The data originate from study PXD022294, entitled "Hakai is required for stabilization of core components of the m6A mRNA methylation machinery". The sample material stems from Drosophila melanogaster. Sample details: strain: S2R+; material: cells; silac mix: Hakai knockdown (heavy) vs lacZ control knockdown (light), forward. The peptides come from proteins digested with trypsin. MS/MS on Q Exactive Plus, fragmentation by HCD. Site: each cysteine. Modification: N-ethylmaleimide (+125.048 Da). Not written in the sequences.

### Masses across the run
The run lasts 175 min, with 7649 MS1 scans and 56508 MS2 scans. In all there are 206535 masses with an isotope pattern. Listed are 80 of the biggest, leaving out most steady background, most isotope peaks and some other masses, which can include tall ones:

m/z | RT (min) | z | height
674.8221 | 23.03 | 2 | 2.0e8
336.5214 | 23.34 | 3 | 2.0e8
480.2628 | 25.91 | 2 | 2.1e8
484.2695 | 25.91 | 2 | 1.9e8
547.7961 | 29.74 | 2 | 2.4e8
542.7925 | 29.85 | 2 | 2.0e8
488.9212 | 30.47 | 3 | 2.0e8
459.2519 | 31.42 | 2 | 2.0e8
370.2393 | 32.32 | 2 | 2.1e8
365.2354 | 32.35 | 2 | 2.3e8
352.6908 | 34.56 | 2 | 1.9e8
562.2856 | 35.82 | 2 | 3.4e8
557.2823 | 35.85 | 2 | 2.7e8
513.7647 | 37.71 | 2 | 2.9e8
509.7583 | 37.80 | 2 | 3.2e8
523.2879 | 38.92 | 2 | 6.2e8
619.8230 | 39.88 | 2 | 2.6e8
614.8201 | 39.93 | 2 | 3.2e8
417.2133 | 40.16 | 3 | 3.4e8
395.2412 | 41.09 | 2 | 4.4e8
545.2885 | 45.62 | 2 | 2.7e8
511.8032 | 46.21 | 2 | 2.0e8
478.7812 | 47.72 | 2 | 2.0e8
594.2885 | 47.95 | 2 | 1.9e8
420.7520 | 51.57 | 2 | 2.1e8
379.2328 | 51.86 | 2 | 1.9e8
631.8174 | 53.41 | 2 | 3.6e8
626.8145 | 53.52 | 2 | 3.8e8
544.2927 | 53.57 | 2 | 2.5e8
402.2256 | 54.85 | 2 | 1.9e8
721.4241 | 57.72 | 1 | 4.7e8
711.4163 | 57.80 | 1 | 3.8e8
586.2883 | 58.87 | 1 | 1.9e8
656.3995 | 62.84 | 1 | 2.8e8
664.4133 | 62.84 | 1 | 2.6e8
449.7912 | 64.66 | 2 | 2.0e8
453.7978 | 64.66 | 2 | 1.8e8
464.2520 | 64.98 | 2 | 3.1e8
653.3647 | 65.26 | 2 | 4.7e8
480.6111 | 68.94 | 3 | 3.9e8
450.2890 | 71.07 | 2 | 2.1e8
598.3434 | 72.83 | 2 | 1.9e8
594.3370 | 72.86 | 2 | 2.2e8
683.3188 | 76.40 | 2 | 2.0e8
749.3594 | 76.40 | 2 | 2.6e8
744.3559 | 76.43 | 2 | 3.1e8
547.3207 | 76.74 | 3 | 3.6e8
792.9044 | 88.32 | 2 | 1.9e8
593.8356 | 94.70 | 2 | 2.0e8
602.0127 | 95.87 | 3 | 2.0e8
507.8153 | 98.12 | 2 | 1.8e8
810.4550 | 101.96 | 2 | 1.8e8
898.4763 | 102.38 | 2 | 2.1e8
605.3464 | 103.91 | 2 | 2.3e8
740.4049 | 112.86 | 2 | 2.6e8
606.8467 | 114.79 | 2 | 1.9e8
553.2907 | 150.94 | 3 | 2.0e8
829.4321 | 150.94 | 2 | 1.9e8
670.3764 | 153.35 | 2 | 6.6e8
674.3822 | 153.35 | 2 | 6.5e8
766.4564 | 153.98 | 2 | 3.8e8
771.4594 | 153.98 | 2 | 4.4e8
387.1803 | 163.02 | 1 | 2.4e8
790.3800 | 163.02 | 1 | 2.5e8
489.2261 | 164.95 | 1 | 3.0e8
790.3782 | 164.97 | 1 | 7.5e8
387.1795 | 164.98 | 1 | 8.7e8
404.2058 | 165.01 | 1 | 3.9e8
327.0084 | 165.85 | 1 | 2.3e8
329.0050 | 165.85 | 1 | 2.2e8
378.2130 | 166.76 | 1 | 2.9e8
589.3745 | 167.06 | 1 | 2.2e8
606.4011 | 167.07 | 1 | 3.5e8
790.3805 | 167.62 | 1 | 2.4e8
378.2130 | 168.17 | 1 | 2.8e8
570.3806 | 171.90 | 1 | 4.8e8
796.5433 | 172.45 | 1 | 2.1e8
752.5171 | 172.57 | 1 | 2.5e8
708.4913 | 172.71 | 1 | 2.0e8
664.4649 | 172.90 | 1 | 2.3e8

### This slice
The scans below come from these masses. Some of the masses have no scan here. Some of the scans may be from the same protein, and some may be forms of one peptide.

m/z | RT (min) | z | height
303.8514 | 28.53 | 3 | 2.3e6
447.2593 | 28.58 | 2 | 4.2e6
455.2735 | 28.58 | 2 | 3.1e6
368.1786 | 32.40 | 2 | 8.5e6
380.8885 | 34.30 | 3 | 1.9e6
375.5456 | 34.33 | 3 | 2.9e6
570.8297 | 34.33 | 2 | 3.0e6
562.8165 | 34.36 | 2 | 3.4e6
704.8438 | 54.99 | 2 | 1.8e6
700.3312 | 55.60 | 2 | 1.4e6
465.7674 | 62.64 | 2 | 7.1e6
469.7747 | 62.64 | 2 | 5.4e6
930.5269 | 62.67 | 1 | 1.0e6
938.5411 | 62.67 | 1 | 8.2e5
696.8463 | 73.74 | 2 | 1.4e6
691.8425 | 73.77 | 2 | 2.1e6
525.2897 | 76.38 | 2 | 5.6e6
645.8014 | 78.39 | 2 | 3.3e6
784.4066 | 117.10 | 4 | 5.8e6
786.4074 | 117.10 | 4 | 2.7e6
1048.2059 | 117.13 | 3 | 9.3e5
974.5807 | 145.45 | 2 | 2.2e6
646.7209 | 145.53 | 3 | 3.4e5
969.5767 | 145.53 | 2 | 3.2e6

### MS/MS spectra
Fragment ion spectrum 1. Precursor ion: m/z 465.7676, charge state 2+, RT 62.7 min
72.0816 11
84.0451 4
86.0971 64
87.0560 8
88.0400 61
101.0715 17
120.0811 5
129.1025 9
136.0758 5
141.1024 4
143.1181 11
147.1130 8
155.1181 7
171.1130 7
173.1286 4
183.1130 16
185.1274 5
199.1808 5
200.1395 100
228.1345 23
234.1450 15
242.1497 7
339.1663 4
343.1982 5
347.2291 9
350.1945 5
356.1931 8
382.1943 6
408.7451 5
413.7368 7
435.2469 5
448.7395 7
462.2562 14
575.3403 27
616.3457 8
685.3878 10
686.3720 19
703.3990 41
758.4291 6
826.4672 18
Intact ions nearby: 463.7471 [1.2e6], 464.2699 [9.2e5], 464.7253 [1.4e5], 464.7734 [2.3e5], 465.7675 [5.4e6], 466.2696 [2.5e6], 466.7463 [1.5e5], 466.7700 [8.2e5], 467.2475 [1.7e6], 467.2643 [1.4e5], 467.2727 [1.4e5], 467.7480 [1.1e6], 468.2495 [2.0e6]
Top hit: NLQIDISK (confident)
Protein: Phosphoglucomutase 1 (Pgm1, Q9VUY9)
Ions assigned: immonium Q-NH3 at 84.0451, immonium L/I at 86.0971, a1 at 87.0560, immonium D at 88.0400, immonium Q at 101.0715, y1-H2O at 129.1025, y1 at 147.1130, a2 at 200.1395, b2 at 228.1345, y2 at 234.1450, LQ internal at 242.1497, b3-NH3 at 339.1663, y6-H2O(2+) at 343.1982, y3 at 347.2291, b3 at 356.1931, y7(2+) at 408.7451, y4 at 462.2562, y5 at 575.3403, y6-H2O at 685.3878, y6-NH3 at 686.3720, y6 at 703.3990

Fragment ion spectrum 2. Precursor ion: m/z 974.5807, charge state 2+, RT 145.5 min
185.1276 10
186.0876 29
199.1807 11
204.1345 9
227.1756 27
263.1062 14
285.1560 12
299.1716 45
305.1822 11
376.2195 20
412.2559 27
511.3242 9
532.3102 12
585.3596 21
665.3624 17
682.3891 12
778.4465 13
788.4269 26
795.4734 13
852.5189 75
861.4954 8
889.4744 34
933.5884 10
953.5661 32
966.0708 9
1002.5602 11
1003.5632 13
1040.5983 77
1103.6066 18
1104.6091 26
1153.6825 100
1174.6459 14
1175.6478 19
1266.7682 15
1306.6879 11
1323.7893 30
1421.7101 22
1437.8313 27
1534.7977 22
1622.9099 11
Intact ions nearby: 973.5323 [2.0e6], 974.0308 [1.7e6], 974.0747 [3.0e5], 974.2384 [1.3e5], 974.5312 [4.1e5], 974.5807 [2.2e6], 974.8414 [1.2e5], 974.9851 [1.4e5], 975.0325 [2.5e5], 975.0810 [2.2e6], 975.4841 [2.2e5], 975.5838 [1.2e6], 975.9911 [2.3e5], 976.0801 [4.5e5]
Top hit: LLVGQNGILSTPAVSSLIR(+10.01) (confident)
Protein: Phosphoglucomutase 1 (Pgm1, Q9VUY9)
Ions assigned: y1 at 185.1276, GQ internal at 186.0876, a2 at 199.1807, b2 at 227.1756, VGQ internal at 285.1560, b5 at 511.3242, y5 at 585.3596, b7-NH3 at 665.3624, b7 at 682.3891, b8-NH3 at 778.4465, b8 at 795.4734, y8 at 852.5189, y17(2+) at 861.4954, y9 at 953.5661, precursor-NH3(2+) at 966.0708, y10 at 1040.5983, y11 at 1153.6825, y12 at 1266.7682, y13 at 1323.7893, y14 at 1437.8313, y16 at 1622.9099

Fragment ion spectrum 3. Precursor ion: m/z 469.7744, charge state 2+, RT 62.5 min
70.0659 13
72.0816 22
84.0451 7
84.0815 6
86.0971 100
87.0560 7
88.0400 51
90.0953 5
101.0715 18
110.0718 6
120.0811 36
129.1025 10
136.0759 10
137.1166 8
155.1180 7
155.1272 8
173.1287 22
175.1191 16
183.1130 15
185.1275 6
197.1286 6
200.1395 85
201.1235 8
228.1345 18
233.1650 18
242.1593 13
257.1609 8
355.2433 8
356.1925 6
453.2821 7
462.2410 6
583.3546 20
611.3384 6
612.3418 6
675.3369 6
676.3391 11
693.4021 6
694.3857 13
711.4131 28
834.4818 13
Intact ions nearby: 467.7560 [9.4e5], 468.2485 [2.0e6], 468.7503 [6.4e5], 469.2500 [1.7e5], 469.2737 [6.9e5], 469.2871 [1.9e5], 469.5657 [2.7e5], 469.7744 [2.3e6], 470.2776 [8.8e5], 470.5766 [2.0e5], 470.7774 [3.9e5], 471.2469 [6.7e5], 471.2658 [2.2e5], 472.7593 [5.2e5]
Against scan 1, the neutral mass is about 8.01 Da heavier. Recurring here: that scan's b2 and b3. Moved by the same mass: scan 1's y1 to 155.1272, y2 to 242.1593, y3 to 355.2433, y5 to 583.3546, y6 to 711.4131.
Top hit: NLQIDISK(+8.01) (confident)
Protein: Phosphoglucomutase 1 (Pgm1, Q9VUY9)
Ions assigned: immonium Q-NH3 at 84.0451, immonium L/I at 86.0971, a1 at 87.0560, immonium D at 88.0400, immonium Q at 101.0715, y1-H2O at 137.1166, y1 at 155.1272, IS-CO internal at 173.1287, IS-H2O internal at 183.1130, a2 at 200.1395, IS internal at 201.1235, b2 at 228.1345, y2 at 242.1593, y3 at 355.2433, b3 at 356.1925, y5 at 583.3546, y6-H2O at 693.4021, y6-NH3 at 694.3857, y6 at 711.4131

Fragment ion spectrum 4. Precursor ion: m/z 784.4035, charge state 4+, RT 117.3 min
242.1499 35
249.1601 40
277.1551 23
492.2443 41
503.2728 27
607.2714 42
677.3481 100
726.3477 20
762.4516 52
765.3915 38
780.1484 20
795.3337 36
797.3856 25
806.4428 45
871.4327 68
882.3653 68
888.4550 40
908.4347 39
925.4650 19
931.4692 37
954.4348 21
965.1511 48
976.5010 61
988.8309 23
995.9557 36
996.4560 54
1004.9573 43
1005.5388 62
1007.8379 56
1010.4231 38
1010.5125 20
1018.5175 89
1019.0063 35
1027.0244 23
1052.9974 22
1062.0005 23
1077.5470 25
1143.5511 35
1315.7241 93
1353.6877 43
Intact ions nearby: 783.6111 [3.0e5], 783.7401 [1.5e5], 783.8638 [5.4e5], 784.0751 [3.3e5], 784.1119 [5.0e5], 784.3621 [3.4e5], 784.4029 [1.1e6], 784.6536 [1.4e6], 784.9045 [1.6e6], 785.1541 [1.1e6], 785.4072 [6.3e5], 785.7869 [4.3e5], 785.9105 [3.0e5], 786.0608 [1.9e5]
Top hit: LGATESSVVHTTPLPDFGGLHPDPNLTYAK (probable)
Protein: Phosphoglucomutase 1 (Pgm1, Q9VUY9)
Ions assigned: b3 at 242.1499, NLTY internal at 492.2443, y14(2+) at 765.3915, precursor-NH3(4+) at 780.1484, y7 at 806.4428, y16(2+) at 871.4327, y25(3+) at 888.4550, y26(3+) at 931.4692, y27(3+) at 965.1511, y18(2+) at 976.5010, y28(3+) at 988.8309, y29(3+) at 1007.8379, y9 at 1018.5175, y19(2+) at 1027.0244, y20(2+) at 1077.5470

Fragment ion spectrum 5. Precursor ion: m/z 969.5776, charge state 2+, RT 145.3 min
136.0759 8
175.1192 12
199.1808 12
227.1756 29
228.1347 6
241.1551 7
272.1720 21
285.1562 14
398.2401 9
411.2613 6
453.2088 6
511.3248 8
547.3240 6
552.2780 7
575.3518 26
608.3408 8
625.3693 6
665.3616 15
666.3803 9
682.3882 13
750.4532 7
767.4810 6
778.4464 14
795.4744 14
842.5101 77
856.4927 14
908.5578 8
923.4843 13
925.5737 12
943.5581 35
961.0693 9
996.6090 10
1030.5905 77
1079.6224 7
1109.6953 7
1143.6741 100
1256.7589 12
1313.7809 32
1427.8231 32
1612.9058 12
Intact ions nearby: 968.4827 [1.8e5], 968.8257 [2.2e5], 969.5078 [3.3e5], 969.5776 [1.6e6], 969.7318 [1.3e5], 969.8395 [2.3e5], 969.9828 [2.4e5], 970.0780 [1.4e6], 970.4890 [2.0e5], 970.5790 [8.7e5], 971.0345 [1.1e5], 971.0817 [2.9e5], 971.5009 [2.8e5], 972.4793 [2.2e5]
Relative to scan 2, the neutral mass is about 10.01 Da lighter. Shared peaks include that scan's b2, b5, b7 and b8. Shifted by that mass: scan 2's y1 to 175.1192, y5 to 575.3518, y8 to 842.5101, y9 to 943.5581, y10 to 1030.5905.
Top hit: LLVGQNGILSTPAVSSLIR (confident)
Protein: Phosphoglucomutase 1 (Pgm1, Q9VUY9)
Ions assigned: y1 at 175.1192, a2 at 199.1808, b2 at 227.1756, VGQ internal at 285.1562, LVGQ internal at 398.2401, b5 at 511.3248, y5 at 575.3518, b6-NH3 at 608.3408, b6 at 625.3693, b7-NH3 at 665.3616, b7 at 682.3882, a8 at 767.4810, y15(2+) at 778.4464, b8 at 795.4744, y8 at 842.5101, y17(2+) at 856.4927, b9 at 908.5578, y9 at 943.5581, precursor-NH3(2+) at 961.0693, y10 at 1030.5905, y11 at 1143.6741, y12 at 1256.7589, y13 at 1313.7809, y14 at 1427.8231, y16 at 1612.9058

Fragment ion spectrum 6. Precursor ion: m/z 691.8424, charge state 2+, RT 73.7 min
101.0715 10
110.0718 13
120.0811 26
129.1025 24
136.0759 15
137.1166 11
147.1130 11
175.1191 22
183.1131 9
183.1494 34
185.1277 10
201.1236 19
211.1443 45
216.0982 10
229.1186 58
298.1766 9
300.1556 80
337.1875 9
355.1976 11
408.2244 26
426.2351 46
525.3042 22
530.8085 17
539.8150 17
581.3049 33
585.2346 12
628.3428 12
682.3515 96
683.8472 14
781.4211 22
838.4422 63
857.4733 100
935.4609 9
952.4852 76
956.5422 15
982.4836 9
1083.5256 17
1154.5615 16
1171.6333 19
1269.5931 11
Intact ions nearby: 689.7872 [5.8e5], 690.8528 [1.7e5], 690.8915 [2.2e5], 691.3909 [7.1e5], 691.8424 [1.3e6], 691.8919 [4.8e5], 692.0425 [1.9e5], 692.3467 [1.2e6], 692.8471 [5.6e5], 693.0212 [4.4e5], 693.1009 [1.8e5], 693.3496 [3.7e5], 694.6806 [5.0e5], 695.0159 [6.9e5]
Top hit: IDAMNGVTGSYVR (confident)
Protein: Phosphoglucomutase 1 (Pgm1, Q9VUY9)
Ions assigned: immonium Y at 136.0759, y1 at 175.1191, a2 at 201.1236, b2 at 229.1186, b3 at 300.1556, y5 at 581.3049, b6-NH3 at 585.2346, y6 at 682.3515, y7 at 781.4211, y8 at 838.4422, y9-NH3 at 935.4609, y9 at 952.4852, y10 at 1083.5256, y11 at 1154.5615, y12 at 1269.5931

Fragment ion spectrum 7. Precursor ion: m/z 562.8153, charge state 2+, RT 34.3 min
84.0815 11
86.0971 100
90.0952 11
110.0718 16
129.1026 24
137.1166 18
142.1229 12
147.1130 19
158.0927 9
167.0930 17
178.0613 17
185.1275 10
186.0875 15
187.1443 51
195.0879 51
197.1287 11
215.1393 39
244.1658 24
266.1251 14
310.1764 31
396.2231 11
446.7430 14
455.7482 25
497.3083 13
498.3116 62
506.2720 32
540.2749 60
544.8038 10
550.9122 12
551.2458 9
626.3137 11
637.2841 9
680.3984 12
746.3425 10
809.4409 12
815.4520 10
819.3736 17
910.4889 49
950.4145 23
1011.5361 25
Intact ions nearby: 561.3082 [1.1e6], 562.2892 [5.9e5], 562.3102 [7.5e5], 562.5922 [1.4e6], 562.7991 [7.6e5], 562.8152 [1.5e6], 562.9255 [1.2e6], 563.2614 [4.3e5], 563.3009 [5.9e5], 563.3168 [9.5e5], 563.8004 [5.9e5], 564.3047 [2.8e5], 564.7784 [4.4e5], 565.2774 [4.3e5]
Top hit: ITTEIKEYK (confident)
Protein: Phosphoglucomutase 1 (Pgm1, Q9VUY9)
Ions assigned: immonium K-NH3 at 84.0815, immonium L/I at 86.0971, y1-H2O at 129.1026, y1 at 147.1130, a2 at 187.1443, b2-H2O at 197.1287, b2 at 215.1393, y2 at 310.1764, y6-H2O(2+) at 396.2231, y7-H2O(2+) at 446.7430, y7(2+) at 455.7482, y8(2+) at 506.2720, y5 at 680.3984, y6 at 809.4409, b7 at 815.4520, y7 at 910.4889, y8 at 1011.5361

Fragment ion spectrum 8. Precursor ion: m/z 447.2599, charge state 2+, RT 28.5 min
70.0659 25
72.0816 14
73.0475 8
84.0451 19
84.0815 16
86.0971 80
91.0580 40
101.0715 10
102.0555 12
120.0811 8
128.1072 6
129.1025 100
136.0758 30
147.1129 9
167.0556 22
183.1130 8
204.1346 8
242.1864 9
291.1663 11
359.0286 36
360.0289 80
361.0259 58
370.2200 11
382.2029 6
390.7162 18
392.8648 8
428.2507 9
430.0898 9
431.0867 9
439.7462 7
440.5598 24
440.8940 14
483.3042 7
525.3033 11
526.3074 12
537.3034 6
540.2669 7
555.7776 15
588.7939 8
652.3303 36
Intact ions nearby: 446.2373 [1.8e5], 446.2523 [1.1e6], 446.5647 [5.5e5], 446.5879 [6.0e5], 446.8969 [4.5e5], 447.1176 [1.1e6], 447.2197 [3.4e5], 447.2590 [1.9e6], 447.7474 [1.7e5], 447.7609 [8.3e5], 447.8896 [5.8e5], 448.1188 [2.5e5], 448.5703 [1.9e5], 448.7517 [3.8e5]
Top hit: LKDFVSGK (confident)
Protein: Phosphoglucomutase 1 (Pgm1, Q9VUY9)
Ions assigned: immonium V at 72.0816, immonium K-NH3 at 84.0815, immonium L/I at 86.0971, immonium F at 120.0811, y1-H2O at 129.1025, y1 at 147.1129, y2 at 204.1346, b2 at 242.1864, y3 at 291.1663, y7-NH3(2+) at 382.2029, y7(2+) at 390.7162, y5 at 537.3034, y6 at 652.3303

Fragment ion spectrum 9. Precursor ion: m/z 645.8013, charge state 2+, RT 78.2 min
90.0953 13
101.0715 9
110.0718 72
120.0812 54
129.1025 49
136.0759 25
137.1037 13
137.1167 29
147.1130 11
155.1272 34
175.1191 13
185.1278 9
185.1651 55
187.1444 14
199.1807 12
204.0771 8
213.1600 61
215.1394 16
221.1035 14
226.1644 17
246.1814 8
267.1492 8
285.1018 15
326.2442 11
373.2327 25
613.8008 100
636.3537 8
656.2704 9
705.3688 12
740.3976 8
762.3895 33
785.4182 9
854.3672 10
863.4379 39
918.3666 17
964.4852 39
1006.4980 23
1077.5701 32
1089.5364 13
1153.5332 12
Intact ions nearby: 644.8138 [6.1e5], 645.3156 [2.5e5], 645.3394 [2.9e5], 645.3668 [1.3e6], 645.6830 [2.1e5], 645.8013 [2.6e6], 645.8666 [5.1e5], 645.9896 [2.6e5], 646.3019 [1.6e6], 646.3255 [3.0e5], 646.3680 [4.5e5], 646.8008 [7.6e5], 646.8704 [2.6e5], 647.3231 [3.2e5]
Top hit: HM(+15.99)EEIFDFAK(+8.01) (confident)
Protein: Phosphoglucomutase 1 (Pgm1, Q9VUY9)
Ions assigned: immonium H at 110.0718, immonium F at 120.0812, y1-H2O at 137.1167, y1 at 155.1272, b2-CH4SO at 221.1035, y2 at 226.1644, b2 at 285.1018, y3 at 373.2327, precursor-CH4SO(2+) at 613.8008, b5 at 656.2704, b7-CH4SO at 854.3672, b7 at 918.3666, y8 at 1006.4980, y9-CH4SO at 1089.5364, y9 at 1153.5332

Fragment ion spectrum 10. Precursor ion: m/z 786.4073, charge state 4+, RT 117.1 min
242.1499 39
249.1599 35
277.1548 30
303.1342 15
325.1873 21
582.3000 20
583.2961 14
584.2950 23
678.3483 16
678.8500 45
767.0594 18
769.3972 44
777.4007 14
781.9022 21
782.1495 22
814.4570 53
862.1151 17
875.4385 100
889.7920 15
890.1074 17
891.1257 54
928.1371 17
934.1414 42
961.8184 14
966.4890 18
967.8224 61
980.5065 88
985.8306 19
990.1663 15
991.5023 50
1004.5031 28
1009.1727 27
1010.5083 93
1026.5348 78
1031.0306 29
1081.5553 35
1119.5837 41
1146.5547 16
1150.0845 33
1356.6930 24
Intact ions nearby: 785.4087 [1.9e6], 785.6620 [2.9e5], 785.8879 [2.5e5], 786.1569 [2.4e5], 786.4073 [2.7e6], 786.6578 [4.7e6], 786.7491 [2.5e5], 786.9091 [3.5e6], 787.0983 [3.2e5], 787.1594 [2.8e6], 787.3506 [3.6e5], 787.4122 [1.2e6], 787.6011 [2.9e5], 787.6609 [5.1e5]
Relative to scan 4, the neutral mass is about 8.02 Da heavier. Shared peaks include that scan's b3. Shifted by that mass, divided by the ion's charge: that scan's y7 to 814.4570, y9 to 1026.5348, y14(2+) to 769.3972, y16(2+) to 875.4385, y18(2+) to 980.5065.
Top hit: LGATESSVVHTTPLPDFGGLHPDPNLTYAK(+8.01) (confident)
Protein: Phosphoglucomutase 1 (Pgm1, Q9VUY9)
Ions assigned: b3 at 242.1499, b4-H2O at 325.1873, y10(2+) at 582.3000, b12-H2O(2+) at 583.2961, y21(3+) at 767.0594, y14(2+) at 769.3972, precursor-H2O(4+) at 781.9022, precursor-NH3(4+) at 782.1495, y7 at 814.4570, y24(3+) at 862.1151, y16(2+) at 875.4385, y25(3+) at 891.1257, y26(3+) at 934.1414, y27(3+) at 967.8224, y18(2+) at 980.5065, y28(3+) at 991.5023, y29(3+) at 1010.5083, y9 at 1026.5348, y19(2+) at 1031.0306, y20(2+) at 1081.5553, y21(2+) at 1150.0845

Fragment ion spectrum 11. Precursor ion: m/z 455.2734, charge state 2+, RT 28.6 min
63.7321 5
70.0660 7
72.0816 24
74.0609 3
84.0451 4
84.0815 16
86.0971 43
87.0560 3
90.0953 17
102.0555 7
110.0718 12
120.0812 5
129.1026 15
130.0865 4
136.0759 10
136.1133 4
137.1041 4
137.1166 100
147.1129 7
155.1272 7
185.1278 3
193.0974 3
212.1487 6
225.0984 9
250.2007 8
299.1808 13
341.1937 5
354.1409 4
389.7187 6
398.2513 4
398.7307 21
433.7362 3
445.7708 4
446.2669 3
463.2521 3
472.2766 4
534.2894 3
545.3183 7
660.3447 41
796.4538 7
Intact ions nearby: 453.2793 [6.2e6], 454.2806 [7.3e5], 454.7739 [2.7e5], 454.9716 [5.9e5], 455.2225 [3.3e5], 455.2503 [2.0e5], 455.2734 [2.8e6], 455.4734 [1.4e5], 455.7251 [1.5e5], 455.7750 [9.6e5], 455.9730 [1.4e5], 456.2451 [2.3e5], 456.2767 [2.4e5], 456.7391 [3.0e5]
Top hit: LK(+8.01)DFVSGK(+8.01) (confident)
Protein: Phosphoglucomutase 1 (Pgm1, Q9VUY9)
Ions assigned: immonium V at 72.0816, immonium L/I at 86.0971, immonium F at 120.0812, y1-H2O at 137.1166, y1 at 155.1272, y2 at 212.1487, b2 at 250.2007, y3 at 299.1808, y4 at 398.2513, y7(2+) at 398.7307, precursor-H2O(2+) at 446.2669, y5 at 545.3183, y6 at 660.3447, y7 at 796.4538

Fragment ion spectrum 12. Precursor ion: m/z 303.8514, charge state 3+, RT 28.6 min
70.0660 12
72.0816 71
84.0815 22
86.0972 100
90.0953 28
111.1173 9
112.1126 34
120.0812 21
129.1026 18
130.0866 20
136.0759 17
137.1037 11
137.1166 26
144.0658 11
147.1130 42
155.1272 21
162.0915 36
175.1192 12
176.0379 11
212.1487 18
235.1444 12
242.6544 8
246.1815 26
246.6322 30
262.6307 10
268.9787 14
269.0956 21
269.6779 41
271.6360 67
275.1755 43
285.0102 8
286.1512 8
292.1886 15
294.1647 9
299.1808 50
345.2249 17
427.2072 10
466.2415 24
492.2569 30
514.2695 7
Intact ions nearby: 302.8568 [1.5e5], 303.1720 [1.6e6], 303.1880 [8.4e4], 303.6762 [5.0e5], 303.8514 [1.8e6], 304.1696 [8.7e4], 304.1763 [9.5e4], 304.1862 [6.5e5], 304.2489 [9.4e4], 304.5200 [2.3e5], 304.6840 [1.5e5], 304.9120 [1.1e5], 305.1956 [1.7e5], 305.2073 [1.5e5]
Top hit: unassigned

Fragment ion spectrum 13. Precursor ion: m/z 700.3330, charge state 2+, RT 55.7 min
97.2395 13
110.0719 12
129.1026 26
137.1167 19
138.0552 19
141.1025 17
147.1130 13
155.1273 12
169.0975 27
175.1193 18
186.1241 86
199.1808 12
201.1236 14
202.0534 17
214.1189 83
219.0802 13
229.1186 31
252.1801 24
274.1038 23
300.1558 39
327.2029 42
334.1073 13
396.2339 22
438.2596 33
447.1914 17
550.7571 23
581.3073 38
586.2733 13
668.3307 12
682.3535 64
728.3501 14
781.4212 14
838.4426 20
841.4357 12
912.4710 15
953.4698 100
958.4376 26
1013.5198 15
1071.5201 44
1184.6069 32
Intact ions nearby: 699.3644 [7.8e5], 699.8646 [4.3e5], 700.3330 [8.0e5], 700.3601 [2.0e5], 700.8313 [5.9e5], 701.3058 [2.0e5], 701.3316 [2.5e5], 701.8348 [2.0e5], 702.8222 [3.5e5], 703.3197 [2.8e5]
Relative to scan 6, the neutral mass is about 16.98 Da heavier. The peaks in common include scan 6's b2, b3, y1, y5, y6, y7 and y8.
Top hit: IDAM(+15.99)N(+0.98)GVTGSYVR (confident)
Protein: Phosphoglucomutase 1 (Pgm1, Q9VUY9)
Ions assigned: y1 at 175.1193, a2 at 201.1236, b2 at 229.1186, b3 at 300.1558, DAM(+15.99) internal at 334.1073, b4 at 447.1914, y10(2+) at 550.7571, y5 at 581.3073, y11(2+) at 586.2733, precursor-CH4SO(2+) at 668.3307, y6 at 682.3535, y7 at 781.4212, y8 at 838.4426, y9 at 953.4698

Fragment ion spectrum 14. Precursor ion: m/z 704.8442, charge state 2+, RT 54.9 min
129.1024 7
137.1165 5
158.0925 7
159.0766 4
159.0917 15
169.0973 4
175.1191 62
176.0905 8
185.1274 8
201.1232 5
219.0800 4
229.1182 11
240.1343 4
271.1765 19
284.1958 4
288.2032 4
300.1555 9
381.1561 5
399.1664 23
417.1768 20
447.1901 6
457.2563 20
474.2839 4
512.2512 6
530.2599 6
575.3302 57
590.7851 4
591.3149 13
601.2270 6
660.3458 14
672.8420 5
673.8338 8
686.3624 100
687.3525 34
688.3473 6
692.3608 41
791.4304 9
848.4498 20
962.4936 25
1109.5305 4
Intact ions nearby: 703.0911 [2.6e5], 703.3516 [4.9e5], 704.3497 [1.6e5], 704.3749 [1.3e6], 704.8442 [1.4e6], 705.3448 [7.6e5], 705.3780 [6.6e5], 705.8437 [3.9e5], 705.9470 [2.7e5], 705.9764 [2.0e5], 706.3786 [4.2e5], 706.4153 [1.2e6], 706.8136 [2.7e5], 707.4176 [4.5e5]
Relative to scan 13, this peptide measures about 9.02 Da heavier. The peaks in common include that scan's b2, b3 and b4. Shifted by that mass, divided by the ion's charge: scan 13's y9 to 962.4936, y11(2+) to 590.7851.
Top hit: IDAM(+15.99)NGVTGSYVR(+10.01) (confident)
Protein: Phosphoglucomutase 1 (Pgm1, Q9VUY9)
Ions assigned: y1 at 185.1274, a2 at 201.1232, b2 at 229.1182, y2 at 284.1958, b3 at 300.1555, b4 at 447.1901, y11(2+) at 590.7851, y5 at 591.3149, b6-NH3 at 601.2270, precursor-CH4SO(2+) at 672.8420, y6 at 692.3608, y7 at 791.4304, y8 at 848.4498, y9 at 962.4936, y10 at 1109.5305

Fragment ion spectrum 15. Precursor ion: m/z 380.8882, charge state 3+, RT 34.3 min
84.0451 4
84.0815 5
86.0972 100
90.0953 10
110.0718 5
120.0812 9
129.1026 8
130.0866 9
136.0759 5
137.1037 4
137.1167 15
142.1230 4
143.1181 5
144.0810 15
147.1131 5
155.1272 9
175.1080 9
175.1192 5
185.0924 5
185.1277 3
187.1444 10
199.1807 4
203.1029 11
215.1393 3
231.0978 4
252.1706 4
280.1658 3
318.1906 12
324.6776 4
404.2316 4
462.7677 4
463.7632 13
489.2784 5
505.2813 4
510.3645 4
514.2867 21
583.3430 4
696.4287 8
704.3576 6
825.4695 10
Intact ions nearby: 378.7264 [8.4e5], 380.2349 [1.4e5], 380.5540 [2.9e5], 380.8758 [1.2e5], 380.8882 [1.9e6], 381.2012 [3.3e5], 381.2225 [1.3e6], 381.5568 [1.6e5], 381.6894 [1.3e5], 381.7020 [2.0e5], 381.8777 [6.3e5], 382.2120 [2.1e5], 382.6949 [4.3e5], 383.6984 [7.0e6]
Compared with scan 7, this peptide measures about 16.03 Da heavier. The peaks in common include scan 7's b2. Moved by the same mass, divided by the ion's charge: scan 7's y5 to 696.4287, y6 to 825.4695, y7(2+) to 463.7632, y8(2+) to 514.2867.
Top hit: ITTEIK(+8.01)EYK(+8.01) (confident)
Protein: Phosphoglucomutase 1 (Pgm1, Q9VUY9)
Ions assigned: immonium E-H2O at 84.0451, immonium L/I at 86.0972, immonium Y at 136.0759, y1-H2O at 137.1167, y1 at 155.1272, TT-CO internal at 175.1080, TT-H2O internal at 185.0924, a2 at 187.1444, TT internal at 203.1029, b2 at 215.1393, TE internal at 231.0978, y2 at 318.1906, y6-H2O(2+) at 404.2316, y7(2+) at 463.7632, y8-H2O(2+) at 505.2813, y8(2+) at 514.2867, y4 at 583.3430, y5 at 696.4287, y6 at 825.4695

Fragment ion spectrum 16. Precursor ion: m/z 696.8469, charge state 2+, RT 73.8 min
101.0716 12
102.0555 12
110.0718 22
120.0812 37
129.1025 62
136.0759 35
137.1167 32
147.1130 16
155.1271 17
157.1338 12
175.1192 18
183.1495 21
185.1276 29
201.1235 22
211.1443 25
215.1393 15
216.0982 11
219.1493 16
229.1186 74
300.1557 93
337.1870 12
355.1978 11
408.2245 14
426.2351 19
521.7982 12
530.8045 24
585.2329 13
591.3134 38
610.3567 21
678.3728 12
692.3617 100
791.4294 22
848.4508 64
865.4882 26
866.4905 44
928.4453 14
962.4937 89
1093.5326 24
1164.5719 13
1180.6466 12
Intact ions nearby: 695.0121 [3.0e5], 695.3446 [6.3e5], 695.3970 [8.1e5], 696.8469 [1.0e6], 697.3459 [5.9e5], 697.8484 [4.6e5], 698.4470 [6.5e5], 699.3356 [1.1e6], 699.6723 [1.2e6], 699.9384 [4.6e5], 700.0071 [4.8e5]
Against scan 6, this peptide measures about 10.01 Da heavier. The peaks in common include scan 6's b2 and b3. Moved by the same mass: that scan's y1 to 185.1276, y5 to 591.3134, y6 to 692.3617, y7 to 791.4294, y8 to 848.4508.
Top hit: IDAMNGVTGSYVR(+10.01) (confident)
Protein: Phosphoglucomutase 1 (Pgm1, Q9VUY9)
Ions assigned: immonium Y at 136.0759, y1 at 185.1276, a2 at 201.1235, b2 at 229.1186, b3 at 300.1557, b6-NH3 at 585.2329, y5 at 591.3134, y6 at 692.3617, y7 at 791.4294, y8 at 848.4508, y9 at 962.4937, y10 at 1093.5326, y11 at 1164.5719

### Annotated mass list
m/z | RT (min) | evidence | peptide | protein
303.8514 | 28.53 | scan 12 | unknown | -
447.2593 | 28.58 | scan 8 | LKDFVSGK | Pgm1
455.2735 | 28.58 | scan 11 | LK(+8.01)DFVSGK(+8.01) | Pgm1
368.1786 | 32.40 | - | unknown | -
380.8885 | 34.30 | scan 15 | ITTEIK(+8.01)EYK(+8.01) | Pgm1
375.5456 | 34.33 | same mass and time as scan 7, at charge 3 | ITTEIKEYK | Pgm1
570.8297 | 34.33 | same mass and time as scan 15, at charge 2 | ITTEIK(+8.01)EYK(+8.01) | Pgm1
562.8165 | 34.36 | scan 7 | ITTEIKEYK | Pgm1
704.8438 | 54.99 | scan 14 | IDAM(+15.99)NGVTGSYVR(+10.01) | Pgm1
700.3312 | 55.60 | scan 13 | IDAM(+15.99)N(+0.98)GVTGSYVR | Pgm1
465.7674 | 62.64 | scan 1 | NLQIDISK | Pgm1
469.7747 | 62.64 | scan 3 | NLQIDISK(+8.01) | Pgm1
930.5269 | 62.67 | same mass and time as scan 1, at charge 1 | NLQIDISK | Pgm1
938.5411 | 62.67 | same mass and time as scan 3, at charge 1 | NLQIDISK(+8.01) | Pgm1
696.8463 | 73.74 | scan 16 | IDAMNGVTGSYVR(+10.01) | Pgm1
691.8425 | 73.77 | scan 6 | IDAMNGVTGSYVR | Pgm1
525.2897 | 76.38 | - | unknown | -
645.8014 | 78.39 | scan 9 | HM(+15.99)EEIFDFAK(+8.01) | Pgm1
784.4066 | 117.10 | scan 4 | LGATESSVVHTTPLPDFGGLHPDPNLTYAK | Pgm1
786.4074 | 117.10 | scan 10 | LGATESSVVHTTPLPDFGGLHPDPNLTYAK(+8.01) | Pgm1
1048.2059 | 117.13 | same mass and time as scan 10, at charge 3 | LGATESSVVHTTPLPDFGGLHPDPNLTYAK(+8.01) | Pgm1
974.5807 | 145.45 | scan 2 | LLVGQNGILSTPAVSSLIR(+10.01) | Pgm1
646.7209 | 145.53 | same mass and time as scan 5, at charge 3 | LLVGQNGILSTPAVSSLIR | Pgm1
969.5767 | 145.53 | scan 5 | LLVGQNGILSTPAVSSLIR | Pgm1

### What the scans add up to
- Scans 1, 2, 3, 4, 5, 6, 7, 8, 9, 10, 11, 13, 14, 15 and 16: 7 peptides of Phosphoglucomutase 1 (Pgm1, Q9VUY9). These scans cover residues 85-103, 149-157, 161-168, 195-212, 222-234 and 241-270 of its 560 residues.